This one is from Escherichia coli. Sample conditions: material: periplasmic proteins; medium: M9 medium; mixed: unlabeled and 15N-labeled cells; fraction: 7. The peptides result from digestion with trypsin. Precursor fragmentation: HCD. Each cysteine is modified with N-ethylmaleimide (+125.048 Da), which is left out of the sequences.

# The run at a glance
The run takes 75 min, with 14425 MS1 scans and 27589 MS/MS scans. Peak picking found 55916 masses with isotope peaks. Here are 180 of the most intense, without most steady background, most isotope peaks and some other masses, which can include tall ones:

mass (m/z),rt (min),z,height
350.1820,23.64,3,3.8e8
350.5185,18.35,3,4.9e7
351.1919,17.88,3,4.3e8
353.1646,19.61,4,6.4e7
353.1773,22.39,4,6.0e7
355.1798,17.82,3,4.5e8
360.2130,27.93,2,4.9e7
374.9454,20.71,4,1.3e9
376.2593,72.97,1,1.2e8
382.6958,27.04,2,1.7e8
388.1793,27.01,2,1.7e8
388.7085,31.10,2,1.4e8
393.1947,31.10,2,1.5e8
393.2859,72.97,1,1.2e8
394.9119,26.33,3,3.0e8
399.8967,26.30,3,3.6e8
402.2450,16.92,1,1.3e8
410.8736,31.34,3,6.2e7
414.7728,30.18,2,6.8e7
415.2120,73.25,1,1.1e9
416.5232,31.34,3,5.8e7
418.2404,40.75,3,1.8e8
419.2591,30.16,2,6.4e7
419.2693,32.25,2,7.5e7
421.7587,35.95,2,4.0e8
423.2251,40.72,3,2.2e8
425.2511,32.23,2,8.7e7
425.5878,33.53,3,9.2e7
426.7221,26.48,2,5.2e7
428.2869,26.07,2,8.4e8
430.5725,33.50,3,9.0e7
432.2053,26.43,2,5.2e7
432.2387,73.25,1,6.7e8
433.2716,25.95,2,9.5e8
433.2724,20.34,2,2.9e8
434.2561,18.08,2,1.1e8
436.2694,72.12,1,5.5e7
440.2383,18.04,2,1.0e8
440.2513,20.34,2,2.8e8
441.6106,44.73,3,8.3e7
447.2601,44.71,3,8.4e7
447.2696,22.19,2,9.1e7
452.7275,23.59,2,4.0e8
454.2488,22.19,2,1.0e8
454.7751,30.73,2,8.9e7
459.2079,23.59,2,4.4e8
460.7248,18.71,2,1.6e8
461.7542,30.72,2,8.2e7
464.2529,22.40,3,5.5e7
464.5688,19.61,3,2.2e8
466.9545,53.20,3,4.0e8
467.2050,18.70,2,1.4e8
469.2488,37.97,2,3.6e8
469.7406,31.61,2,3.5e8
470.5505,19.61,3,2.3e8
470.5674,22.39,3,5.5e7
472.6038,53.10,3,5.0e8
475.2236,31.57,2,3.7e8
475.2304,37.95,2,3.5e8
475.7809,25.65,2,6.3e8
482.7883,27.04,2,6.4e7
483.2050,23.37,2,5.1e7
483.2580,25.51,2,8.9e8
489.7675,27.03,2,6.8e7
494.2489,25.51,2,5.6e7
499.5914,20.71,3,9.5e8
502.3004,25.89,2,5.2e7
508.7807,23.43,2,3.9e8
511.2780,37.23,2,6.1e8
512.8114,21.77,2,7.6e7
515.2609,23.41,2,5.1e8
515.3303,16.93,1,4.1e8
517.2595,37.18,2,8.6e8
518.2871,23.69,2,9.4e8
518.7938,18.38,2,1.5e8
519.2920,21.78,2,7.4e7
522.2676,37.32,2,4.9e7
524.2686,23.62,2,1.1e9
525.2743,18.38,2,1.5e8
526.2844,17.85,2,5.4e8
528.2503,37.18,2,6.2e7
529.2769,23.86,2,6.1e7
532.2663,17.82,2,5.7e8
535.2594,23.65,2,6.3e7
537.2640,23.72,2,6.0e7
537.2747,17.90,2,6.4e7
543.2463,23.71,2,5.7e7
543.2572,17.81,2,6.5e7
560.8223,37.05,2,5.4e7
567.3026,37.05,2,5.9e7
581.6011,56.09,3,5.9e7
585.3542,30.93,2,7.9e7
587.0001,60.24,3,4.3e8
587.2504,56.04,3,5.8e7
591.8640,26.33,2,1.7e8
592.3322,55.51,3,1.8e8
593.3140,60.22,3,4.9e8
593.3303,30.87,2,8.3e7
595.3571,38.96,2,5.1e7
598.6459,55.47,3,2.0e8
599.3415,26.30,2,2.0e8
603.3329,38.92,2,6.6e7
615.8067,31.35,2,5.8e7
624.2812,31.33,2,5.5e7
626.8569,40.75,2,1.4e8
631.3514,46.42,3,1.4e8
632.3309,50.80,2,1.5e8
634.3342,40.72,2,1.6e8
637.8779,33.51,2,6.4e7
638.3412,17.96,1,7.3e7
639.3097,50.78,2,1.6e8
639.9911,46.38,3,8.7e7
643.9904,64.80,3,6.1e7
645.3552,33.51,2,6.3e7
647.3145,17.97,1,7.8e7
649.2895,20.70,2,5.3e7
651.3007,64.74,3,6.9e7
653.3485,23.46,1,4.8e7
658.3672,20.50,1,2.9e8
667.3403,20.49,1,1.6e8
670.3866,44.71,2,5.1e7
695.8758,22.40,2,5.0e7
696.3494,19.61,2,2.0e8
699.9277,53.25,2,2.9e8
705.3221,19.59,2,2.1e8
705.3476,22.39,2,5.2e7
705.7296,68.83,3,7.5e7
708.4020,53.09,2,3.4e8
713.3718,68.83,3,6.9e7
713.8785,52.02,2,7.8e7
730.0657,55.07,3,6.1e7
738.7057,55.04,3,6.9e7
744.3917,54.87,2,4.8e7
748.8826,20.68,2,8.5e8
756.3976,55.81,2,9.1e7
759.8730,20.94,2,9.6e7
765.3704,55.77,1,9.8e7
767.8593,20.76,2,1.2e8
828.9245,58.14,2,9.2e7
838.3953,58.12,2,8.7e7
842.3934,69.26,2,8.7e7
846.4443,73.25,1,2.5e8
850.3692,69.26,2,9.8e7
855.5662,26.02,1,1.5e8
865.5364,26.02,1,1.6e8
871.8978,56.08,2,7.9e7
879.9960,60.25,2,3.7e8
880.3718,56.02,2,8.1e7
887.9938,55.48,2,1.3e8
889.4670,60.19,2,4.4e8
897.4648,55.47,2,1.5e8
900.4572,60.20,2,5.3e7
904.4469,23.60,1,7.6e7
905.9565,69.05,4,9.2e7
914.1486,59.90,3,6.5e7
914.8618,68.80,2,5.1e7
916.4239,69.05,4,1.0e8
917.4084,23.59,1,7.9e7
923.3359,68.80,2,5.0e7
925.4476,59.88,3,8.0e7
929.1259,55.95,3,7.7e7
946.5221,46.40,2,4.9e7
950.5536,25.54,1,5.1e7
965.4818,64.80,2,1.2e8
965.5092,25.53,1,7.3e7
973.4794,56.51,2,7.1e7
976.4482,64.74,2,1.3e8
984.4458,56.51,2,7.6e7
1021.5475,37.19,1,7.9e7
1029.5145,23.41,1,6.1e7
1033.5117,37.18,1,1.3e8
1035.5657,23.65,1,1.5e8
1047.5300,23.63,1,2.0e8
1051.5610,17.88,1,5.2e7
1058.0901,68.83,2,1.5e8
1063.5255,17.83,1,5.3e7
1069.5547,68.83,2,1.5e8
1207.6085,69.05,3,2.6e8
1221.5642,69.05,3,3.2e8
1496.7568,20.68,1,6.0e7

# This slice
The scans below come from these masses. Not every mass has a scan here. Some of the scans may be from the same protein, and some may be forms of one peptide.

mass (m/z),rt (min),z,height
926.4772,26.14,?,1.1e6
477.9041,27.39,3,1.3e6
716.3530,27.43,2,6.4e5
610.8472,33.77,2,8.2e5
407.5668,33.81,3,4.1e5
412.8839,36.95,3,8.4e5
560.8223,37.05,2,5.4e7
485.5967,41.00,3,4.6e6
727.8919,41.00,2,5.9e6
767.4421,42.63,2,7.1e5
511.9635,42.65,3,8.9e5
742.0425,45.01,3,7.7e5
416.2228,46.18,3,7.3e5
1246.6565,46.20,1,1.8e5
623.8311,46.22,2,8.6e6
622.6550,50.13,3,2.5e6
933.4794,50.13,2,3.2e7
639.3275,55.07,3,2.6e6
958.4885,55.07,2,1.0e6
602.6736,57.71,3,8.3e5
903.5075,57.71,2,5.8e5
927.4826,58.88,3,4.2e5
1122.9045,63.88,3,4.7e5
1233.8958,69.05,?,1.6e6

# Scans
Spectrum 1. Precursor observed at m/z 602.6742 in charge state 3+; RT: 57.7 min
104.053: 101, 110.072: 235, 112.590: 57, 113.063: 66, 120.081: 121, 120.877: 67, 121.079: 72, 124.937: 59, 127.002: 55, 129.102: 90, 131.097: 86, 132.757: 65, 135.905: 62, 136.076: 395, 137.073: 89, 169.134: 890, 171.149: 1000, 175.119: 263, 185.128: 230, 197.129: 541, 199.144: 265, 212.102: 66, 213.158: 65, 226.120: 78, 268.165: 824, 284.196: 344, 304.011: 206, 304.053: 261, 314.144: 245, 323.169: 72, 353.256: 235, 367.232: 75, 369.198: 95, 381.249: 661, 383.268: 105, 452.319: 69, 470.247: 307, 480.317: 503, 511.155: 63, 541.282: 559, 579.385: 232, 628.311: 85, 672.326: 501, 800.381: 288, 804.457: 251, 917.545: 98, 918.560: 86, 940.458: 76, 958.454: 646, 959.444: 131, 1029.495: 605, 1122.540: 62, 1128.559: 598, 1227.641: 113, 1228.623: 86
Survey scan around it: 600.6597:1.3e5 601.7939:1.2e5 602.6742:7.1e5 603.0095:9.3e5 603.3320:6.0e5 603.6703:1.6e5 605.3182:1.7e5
Candidate peptides: {"VVPVALVVAGTQMATGHR": "99%"}
Peak labels: 175.119 (y1); 369.198 (y3); 470.247 (y4); 541.282 (y5); 672.326 (y6); 800.381 (y7); 958.454 (y9); 1029.495 (y10); 1128.559 (y11); 1227.641 (y12); 199.144 (b2); 579.385 (b6); 940.458 (y9-H2O); 171.149 (a2); 169.134 (int VP-CO); 185.128 (int AL); 197.129 (int VP); 213.158 (int LV); 268.165 (int PVA); 284.196 (int VAL); 367.232 (int VPVA); 381.249 (int PVAL); 383.268 (int VALV); 480.317 (int PVALV); 104.053 (M immonium); 110.072 (H immonium)

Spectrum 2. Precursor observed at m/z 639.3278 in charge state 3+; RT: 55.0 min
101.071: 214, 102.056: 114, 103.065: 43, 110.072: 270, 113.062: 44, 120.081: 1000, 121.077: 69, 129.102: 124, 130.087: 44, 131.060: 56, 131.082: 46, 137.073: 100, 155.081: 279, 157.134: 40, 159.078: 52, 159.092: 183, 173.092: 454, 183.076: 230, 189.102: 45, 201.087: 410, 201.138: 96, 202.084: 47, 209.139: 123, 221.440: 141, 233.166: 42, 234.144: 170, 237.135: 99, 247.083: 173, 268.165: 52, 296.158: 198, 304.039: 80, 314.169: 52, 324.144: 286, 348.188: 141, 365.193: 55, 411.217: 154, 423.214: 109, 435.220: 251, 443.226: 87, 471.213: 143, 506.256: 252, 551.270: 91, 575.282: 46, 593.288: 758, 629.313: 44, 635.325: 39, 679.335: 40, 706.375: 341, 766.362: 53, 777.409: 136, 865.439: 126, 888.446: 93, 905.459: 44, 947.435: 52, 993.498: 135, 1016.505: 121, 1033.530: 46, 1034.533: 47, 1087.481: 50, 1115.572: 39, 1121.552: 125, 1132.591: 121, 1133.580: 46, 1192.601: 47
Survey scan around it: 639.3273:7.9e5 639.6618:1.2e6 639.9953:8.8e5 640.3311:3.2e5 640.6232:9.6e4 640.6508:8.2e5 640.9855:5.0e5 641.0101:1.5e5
Candidate peptides: {"EALFWHVQQALSASNSK": "99%"}
Peak labels: 234.144 (y2); 348.188 (y3); 435.220 (y4); 506.256 (y5); 593.288 (y6); 706.375 (y7); 777.409 (y8); 905.459 (y9); 1033.530 (y10); 1132.591 (y11); 635.325 (y12++); 201.087 (b2); 314.169 (b3); 129.102 (y1-H2O); 130.087 (y1-NH3); 575.282 (y6-H2O); 888.446 (y9-NH3); 1016.505 (y10-NH3); 1115.572 (y11-NH3); 183.076 (b2-H2O); 296.158 (b3-H2O); 443.226 (b4-H2O); 629.313 (b5-H2O); 766.362 (b6-H2O); 865.439 (b7-H2O); 993.498 (b8-H2O); 1121.552 (b9-H2O); 1192.601 (b10-H2O); 102.056 (a1); 173.092 (a2); 131.082 (int SA-CO); 159.078 (int SA); 202.084 (int SN); 209.139 (int HV-CO); 237.135 (int HV); 324.144 (int WH); 365.193 (int HVQ); 423.214 (int WHV); 471.213 (int FWH); 551.270 (int WHVQ); 101.071 (Q immonium); 110.072 (H immonium); 120.081 (F immonium); 159.092 (W immonium); 1034.533 (y10 isotope)

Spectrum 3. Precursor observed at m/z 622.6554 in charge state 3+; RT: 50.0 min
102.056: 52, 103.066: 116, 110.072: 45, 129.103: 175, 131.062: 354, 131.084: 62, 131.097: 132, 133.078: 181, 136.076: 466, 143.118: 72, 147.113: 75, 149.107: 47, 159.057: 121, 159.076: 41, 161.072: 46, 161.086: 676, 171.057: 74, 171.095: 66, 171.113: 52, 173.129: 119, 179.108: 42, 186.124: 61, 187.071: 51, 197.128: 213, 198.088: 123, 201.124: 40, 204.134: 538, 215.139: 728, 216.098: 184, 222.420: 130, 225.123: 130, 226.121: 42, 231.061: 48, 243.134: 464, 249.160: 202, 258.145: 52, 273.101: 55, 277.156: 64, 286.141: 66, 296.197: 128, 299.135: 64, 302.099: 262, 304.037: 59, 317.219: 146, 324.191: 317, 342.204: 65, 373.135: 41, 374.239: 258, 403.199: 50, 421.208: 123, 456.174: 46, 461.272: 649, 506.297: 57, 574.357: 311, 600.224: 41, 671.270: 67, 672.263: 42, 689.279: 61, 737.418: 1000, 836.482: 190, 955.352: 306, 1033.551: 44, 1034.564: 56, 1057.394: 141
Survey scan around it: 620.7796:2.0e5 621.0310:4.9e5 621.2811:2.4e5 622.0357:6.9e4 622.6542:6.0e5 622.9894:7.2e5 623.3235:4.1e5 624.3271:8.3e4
Candidate peptides: {"ELVADDATNTVYISGIGK": "99%"}
Peak labels: 147.113 (y1); 204.134 (y2); 317.219 (y3); 374.239 (y4); 461.272 (y5); 574.357 (y6); 737.418 (y7); 836.482 (y8); 243.134 (b2); 342.204 (b3); 129.103 (y1-H2O); 186.124 (y2-H2O); 179.108 (y4-NH3++); 1034.564 (y10-NH3); 225.123 (b2-H2O); 324.191 (b3-H2O); 102.056 (a1); 215.139 (a2); 143.118 (int VA-CO); 159.076 (int AD-CO); 171.113 (int VA); 173.129 (int TV-CO); 187.071 (int AD); 198.088 (int TN-H2O); 201.124 (int TV); 216.098 (int TN); 231.061 (int DD); 249.160 (int YI-CO); 258.145 (int ISG); 277.156 (int YI); 286.141 (int VAD); 302.099 (int ADD); 373.135 (int ADDA); 421.208 (int YISG); 136.076 (Y immonium)

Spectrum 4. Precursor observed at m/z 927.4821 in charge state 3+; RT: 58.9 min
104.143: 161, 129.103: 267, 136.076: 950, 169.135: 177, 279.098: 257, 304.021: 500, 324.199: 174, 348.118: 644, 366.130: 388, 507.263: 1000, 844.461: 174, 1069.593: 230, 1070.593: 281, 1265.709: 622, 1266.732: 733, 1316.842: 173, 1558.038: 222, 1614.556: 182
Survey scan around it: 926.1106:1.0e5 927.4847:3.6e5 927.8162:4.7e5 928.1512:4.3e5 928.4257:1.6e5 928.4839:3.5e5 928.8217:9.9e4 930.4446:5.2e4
Candidate peptides: {"YDSIVWNPITYYPVPKPSTQVGQK": "60%", "other": "40%"}
Peak labels: 844.461 (y8); 1069.593 (y10); 1265.709 (y12); 279.098 (b2); 366.130 (b3); 129.103 (y1-H2O); 348.118 (b3-H2O); 136.076 (Y immonium); 1070.593 (y10 isotope)

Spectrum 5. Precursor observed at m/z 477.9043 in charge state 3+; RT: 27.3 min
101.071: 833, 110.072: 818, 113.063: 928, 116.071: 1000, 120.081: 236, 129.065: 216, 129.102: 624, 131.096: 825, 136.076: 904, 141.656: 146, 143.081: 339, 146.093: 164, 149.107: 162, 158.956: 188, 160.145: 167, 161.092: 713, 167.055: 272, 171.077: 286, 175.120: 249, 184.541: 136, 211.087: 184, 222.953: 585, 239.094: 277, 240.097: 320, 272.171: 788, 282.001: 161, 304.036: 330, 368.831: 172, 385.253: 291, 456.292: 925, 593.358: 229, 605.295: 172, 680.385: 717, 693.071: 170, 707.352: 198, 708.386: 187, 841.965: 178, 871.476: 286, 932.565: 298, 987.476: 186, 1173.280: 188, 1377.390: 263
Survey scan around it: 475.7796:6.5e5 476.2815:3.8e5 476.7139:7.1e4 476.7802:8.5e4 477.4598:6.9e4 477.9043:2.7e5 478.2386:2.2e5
Candidate peptides: {"STQQSGYSHAIPR": "99%"}
Peak labels: 175.120 (y1); 272.171 (y2); 385.253 (y3); 456.292 (y4); 593.358 (y5); 680.385 (y6); 171.077 (b2-H2O); 161.092 (a2); 101.071 (Q immonium); 110.072 (H immonium); 136.076 (Y immonium)

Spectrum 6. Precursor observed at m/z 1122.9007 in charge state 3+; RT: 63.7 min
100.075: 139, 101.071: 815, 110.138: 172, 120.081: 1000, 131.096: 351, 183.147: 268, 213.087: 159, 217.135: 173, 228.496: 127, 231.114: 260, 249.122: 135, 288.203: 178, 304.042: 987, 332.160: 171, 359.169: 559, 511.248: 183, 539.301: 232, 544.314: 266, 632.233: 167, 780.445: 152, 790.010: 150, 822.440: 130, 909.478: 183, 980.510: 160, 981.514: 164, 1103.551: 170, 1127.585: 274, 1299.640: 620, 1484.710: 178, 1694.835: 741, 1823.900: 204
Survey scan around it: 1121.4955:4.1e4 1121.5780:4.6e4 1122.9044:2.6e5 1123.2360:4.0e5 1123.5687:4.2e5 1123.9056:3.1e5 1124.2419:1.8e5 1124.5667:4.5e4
Candidate peptides: {"FTQPFSLVNQPDAVGAPINAGDFAEQINHIR": "90%"}
Peak labels: 288.203 (y2); 539.301 (y4); 780.445 (y6); 909.478 (y7); 980.510 (y8); 1127.585 (y9); 1299.640 (y11); 1484.710 (y13); 1694.835 (y15); 249.122 (b2); 231.114 (b2-H2O); 359.169 (b3-H2O); 213.087 (int PD); 332.160 (int PFS); 511.248 (int PDAVGA); 101.071 (Q immonium); 120.081 (F immonium); 981.514 (y8 isotope)

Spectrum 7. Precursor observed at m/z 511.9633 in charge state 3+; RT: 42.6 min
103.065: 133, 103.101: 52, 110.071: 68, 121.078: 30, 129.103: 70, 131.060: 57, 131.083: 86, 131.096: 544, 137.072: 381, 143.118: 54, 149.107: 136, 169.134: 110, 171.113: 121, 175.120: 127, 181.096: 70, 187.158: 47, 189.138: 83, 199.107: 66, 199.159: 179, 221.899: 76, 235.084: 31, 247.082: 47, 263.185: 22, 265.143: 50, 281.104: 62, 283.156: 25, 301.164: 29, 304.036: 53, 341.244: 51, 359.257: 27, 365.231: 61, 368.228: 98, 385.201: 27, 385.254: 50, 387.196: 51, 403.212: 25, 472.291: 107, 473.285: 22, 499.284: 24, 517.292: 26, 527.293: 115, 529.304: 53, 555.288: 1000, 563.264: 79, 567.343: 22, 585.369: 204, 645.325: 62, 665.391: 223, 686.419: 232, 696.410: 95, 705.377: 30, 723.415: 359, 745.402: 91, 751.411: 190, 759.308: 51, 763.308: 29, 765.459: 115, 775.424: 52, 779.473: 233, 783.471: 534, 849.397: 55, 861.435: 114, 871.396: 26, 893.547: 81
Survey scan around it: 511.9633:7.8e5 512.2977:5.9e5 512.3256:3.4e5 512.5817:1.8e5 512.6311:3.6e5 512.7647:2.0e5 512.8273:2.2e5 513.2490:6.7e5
Candidate peptides: {"RETPAPVPTLSPLR": "99%"}
Peak labels: 175.120 (y1); 385.254 (y3); 472.291 (y4); 585.369 (y5); 686.419 (y6); 783.471 (y7); 387.196 (b3); 555.288 (b5); 751.411 (b7); 368.228 (y3-NH3); 765.459 (y7-H2O); 527.293 (a5); 723.415 (a7)

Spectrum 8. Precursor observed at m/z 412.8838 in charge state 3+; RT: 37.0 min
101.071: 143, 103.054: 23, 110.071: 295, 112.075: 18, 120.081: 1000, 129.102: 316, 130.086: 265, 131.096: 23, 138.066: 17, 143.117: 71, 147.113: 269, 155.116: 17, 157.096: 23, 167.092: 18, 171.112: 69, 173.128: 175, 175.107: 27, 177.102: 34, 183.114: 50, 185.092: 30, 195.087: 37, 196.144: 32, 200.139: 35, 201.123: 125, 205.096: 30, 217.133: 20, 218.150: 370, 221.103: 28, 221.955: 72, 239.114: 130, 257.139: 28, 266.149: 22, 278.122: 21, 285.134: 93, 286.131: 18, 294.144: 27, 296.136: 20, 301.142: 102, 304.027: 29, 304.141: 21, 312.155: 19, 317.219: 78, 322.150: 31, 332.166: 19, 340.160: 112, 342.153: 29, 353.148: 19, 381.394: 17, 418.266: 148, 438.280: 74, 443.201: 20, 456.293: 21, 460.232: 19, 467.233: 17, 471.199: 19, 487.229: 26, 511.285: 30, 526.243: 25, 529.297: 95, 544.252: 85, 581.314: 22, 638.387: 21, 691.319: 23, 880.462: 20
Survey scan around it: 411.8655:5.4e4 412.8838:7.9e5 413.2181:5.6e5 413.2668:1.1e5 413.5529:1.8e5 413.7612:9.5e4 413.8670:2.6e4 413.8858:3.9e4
Candidate peptides: no confident match

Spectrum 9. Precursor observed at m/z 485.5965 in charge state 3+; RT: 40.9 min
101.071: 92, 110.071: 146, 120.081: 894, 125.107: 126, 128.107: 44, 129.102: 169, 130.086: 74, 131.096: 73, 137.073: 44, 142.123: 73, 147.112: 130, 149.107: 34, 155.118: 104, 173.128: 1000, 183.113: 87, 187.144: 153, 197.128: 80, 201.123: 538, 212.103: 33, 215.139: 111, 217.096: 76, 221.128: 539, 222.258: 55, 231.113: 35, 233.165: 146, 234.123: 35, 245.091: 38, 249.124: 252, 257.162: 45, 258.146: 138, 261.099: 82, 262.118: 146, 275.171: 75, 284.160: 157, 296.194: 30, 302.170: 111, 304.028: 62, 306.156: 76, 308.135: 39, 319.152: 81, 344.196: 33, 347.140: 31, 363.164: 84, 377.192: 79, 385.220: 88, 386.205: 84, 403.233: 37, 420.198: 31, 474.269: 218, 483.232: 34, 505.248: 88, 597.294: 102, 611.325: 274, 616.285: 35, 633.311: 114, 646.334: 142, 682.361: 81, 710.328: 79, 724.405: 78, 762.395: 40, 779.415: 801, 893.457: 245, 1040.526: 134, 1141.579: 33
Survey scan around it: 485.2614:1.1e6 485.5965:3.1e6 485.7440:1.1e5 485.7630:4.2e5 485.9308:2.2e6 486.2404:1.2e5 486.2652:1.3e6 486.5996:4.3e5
Candidate peptides: {"LSLTFNPAHAQQK": "99%"}
Peak labels: 147.112 (y1); 275.171 (y2); 403.233 (y3); 474.269 (y4); 611.325 (y5); 682.361 (y6); 779.415 (y7); 893.457 (y8); 1040.526 (y9); 1141.579 (y10); 201.123 (b2); 129.102 (y1-H2O); 130.086 (y1-NH3); 257.162 (y2-H2O); 258.146 (y2-NH3); 385.220 (y3-H2O); 386.205 (y3-NH3); 762.395 (y7-NH3); 183.113 (b2-H2O); 296.194 (b3-H2O); 173.128 (a2); 187.144 (int LT-CO); 197.128 (int LT-H2O); 212.103 (int NP); 215.139 (int LT); 221.128 (int TF-CO); 231.113 (int TF-H2O); 234.123 (int FN-CO); 249.124 (int TF); 262.118 (int FN); 284.160 (int SLT-H2O); 302.170 (int SLT); 306.156 (int PAH); 363.164 (int TFN); 377.192 (int PAHA); 420.198 (int NPAH); 505.248 (int PAHAQ); 633.311 (int PAHAQQ); 101.071 (Q immonium); 110.071 (H immonium); 120.081 (F immonium)

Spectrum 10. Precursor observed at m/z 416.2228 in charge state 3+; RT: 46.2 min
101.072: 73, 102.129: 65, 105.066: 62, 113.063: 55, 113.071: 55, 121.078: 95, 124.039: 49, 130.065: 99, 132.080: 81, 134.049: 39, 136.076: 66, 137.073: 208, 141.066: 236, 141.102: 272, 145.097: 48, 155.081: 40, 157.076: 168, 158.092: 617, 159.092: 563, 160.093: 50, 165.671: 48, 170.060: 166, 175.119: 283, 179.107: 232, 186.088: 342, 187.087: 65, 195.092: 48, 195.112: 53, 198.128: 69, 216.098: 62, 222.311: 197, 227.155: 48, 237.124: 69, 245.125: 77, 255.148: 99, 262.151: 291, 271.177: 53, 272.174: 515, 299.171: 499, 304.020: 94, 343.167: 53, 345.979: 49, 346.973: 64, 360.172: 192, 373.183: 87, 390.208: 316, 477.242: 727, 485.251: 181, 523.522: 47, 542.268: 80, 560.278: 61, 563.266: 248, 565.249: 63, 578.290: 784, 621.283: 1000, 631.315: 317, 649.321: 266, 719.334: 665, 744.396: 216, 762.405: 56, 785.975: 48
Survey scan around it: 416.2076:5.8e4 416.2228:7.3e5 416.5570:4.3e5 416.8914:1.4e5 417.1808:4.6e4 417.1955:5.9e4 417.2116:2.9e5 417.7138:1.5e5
Candidate peptides: {"NALWLATSQSR": "99%"}
Peak labels: 175.119 (y1); 262.151 (y2); 390.208 (y3); 477.242 (y4); 578.290 (y5); 649.321 (y6); 762.405 (y7); 186.088 (b2); 299.171 (b3); 485.251 (b4); 245.125 (y2-NH3); 373.183 (y3-NH3); 560.278 (y5-H2O); 631.315 (y6-H2O); 744.396 (y7-H2O); 158.092 (a2); 271.177 (a3); 216.098 (int SQ); 101.072 (Q immonium); 159.092 (W immonium); 160.093 (W immonium isotope)

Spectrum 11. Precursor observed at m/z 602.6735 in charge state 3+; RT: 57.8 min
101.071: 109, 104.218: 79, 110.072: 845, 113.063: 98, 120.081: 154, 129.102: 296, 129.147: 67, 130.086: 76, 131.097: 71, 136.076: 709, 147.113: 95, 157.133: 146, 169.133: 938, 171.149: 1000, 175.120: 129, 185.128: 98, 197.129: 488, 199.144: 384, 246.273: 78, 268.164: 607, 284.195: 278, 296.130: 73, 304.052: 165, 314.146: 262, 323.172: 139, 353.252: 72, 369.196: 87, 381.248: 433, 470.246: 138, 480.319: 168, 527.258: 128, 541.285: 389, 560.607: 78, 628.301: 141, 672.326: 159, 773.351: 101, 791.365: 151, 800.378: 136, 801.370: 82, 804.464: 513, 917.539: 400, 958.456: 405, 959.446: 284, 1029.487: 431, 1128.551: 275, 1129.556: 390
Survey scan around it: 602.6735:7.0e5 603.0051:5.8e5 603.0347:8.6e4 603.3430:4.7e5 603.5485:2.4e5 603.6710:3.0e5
The same precursor as scan 1 and at about the same time. Shared peaks include that scan's y3, y4, y5, y6, y7, y9, y10 and y11.
Candidate peptides: {"VVPVALVVAGTQMATGHR": "99%"}
Peak labels: 175.120 (y1); 369.196 (y3); 470.246 (y4); 541.285 (y5); 672.326 (y6); 800.378 (y7); 958.456 (y9); 1029.487 (y10); 1128.551 (y11); 199.144 (b2); 171.149 (a2); 268.164 (int PVA); 284.195 (int VAL); 381.248 (int PVAL); 480.319 (int PVALV); 101.071 (Q immonium); 110.072 (H immonium)

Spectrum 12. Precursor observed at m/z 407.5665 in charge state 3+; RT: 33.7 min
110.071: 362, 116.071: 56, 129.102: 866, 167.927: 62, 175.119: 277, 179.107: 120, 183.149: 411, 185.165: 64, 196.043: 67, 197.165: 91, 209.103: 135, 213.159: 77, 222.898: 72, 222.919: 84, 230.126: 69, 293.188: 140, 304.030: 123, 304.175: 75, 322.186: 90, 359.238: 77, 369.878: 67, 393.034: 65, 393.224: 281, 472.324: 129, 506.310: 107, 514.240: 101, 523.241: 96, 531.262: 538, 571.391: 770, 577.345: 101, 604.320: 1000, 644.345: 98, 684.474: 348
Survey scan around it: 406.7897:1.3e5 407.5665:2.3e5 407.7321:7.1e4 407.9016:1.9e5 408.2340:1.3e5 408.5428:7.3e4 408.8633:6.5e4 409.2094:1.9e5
Candidate peptides: {"HALALAINNQR": "99%"}
Peak labels: 175.119 (y1); 531.262 (y4); 644.345 (y5); 209.103 (b2); 322.186 (b3); 393.224 (b4); 506.310 (b5); 577.345 (b6); 514.240 (y4-NH3); 304.175 (b3-H2O); 110.071 (H immonium)

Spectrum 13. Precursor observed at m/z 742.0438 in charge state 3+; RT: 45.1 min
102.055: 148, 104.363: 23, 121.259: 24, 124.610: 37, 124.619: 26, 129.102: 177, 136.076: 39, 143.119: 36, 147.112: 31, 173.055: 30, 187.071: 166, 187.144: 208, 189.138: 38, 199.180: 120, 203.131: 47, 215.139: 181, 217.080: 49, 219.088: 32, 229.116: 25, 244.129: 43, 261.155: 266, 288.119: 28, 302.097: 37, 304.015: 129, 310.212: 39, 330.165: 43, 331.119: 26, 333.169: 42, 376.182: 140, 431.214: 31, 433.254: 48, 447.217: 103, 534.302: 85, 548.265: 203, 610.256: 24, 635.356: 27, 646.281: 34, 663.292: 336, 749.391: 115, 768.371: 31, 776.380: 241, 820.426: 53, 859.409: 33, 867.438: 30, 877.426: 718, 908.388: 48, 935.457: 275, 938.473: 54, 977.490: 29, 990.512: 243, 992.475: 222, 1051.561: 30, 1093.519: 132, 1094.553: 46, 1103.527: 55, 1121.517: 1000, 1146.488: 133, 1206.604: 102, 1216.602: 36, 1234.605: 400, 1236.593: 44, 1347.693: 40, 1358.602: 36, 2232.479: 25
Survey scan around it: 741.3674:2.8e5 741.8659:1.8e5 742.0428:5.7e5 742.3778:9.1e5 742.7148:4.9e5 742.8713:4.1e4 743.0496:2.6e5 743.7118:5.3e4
Candidate peptides: {"RLYTTNADGELITIDTADNK": "99%"}
Peak labels: 147.112 (y1); 261.155 (y2); 376.182 (y3); 447.217 (y4); 548.265 (y5); 663.292 (y6); 776.380 (y7); 877.426 (y8); 990.512 (y9); 433.254 (b3); 534.302 (b4); 635.356 (b5); 749.391 (b6); 820.426 (b7); 935.457 (b8); 992.475 (b9); 1121.517 (b10); 1234.605 (b11); 1347.693 (b12); 129.102 (y1-H2O); 244.129 (y2-NH3); 859.409 (y8-H2O); 1216.602 (b11-H2O); 1093.519 (a10); 1206.604 (a11); 173.055 (int DG); 187.071 (int AD); 187.144 (int IT-CO); 215.139 (int IT); 217.080 (int DT); 229.116 (int ID); 288.119 (int DTA); 302.097 (int DGE); 330.165 (int TID); 431.214 (int TIDT); 102.055 (E immonium); 136.076 (Y immonium)

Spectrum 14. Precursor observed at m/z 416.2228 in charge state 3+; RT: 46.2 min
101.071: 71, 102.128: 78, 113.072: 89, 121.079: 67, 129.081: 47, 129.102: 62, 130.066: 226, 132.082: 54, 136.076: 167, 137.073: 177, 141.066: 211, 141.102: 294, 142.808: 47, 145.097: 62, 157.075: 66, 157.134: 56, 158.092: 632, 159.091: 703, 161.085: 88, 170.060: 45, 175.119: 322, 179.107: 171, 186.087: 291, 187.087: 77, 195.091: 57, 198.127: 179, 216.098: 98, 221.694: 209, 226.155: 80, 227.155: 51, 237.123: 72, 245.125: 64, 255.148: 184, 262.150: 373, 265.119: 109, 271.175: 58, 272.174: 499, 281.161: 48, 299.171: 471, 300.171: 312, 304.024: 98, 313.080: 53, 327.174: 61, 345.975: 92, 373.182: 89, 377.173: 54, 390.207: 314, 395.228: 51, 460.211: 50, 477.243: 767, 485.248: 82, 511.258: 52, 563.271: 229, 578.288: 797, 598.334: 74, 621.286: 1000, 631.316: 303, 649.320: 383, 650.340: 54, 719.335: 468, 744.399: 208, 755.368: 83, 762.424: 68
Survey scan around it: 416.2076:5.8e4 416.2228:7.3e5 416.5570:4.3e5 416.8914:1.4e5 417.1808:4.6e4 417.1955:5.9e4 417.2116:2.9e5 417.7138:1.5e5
Same precursor as scan 10 and at about the same time. Recurring here: scan 10's b3, b4, y1, y2, y3, y4, y5 and y6.
Candidate peptides: {"NALWLATSQSR": "99%"}
Peak labels: 175.119 (y1); 262.150 (y2); 390.207 (y3); 477.243 (y4); 578.288 (y5); 649.320 (y6); 186.087 (b2); 299.171 (b3); 485.248 (b4); 598.334 (b5); 245.125 (y2-NH3); 373.182 (y3-NH3); 460.211 (y4-NH3); 631.316 (y6-H2O); 744.399 (y7-H2O); 281.161 (b3-H2O); 158.092 (a2); 271.175 (a3); 216.098 (int SQ); 272.174 (int LW-CO); 300.171 (int LW); 101.071 (Q immonium); 159.091 (W immonium)

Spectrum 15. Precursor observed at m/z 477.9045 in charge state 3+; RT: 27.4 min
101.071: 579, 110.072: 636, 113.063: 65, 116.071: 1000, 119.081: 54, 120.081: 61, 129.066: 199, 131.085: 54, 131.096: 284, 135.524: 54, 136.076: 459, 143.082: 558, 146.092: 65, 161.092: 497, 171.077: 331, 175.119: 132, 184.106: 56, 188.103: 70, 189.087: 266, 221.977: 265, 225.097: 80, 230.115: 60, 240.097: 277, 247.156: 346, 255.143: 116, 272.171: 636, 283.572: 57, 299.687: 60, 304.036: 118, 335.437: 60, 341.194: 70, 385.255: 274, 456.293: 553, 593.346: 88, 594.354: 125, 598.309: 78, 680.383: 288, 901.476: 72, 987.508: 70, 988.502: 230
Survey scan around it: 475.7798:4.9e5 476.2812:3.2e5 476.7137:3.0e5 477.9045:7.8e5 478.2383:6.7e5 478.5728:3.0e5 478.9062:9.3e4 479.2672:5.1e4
The same precursor as scan 5 and at about the same time. Shared peaks include that scan's y1, y2, y3, y4, y5 and y6.
Candidate peptides: {"STQQSGYSHAIPR": "99%"}
Peak labels: 175.119 (y1); 272.171 (y2); 385.255 (y3); 456.293 (y4); 593.346 (y5); 680.383 (y6); 987.508 (y9); 189.087 (b2); 255.143 (y2-NH3); 171.077 (b2-H2O); 161.092 (a2); 225.097 (int SH); 230.115 (int TQ); 101.071 (Q immonium); 110.072 (H immonium); 136.076 (Y immonium)

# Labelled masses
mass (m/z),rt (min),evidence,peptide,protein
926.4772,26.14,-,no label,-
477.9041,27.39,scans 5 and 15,STQQSGYSHAIPR,yhjJ
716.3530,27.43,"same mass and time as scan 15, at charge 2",STQQSGYSHAIPR,yhjJ
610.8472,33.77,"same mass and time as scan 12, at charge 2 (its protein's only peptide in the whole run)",HALALAINNQR,sapA (rests on one peptide)
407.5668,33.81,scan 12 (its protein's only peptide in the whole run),HALALAINNQR,sapA (rests on one peptide)
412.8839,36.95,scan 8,no label,-
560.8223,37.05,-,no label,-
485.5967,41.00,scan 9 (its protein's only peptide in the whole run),LSLTFNPAHAQQK,ynjB (rests on one peptide)
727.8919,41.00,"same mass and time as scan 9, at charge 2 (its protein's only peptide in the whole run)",LSLTFNPAHAQQK,ynjB (rests on one peptide)
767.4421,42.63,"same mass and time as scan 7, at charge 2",RETPAPVPTLSPLR,yhjJ
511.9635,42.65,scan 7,RETPAPVPTLSPLR,yhjJ
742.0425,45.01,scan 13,RLYTTNADGELITIDTADNK,yncE
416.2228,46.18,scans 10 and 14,NALWLATSQSR,yncE
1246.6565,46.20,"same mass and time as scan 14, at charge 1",NALWLATSQSR,yncE
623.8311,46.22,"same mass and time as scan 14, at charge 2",NALWLATSQSR,yncE
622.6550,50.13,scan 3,ELVADDATNTVYISGIGK,yncE
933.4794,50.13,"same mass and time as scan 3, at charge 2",ELVADDATNTVYISGIGK,yncE
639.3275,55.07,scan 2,EALFWHVQQALSASNSK,yhjJ
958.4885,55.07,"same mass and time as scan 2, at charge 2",EALFWHVQQALSASNSK,yhjJ
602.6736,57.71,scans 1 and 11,VVPVALVVAGTQMATGHR,ydcL
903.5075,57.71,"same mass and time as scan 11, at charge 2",VVPVALVVAGTQMATGHR,ydcL
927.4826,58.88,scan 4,YDSIVWNPITYYPVPKPSTQVGQK (uncertain),"ydcL, if the peptide is right"
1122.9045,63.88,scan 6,FTQPFSLVNQPDAVGAPINAGDFAEQINHIR,mltA
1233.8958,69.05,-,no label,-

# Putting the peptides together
- Scans 2, 5, 7 and 15: 3 peptides of Protein YhjJ (yhjJ, P37648). These scans cover residues 71-83, 246-259 and 303-319 of its 498 residues.
- Scans 3, 10, 13 and 14: 3 peptides of Uncharacterized protein YncE (yncE, Q8X9X2). These scans cover residues 53-63, 145-162 and 198-217 of its 353 residues.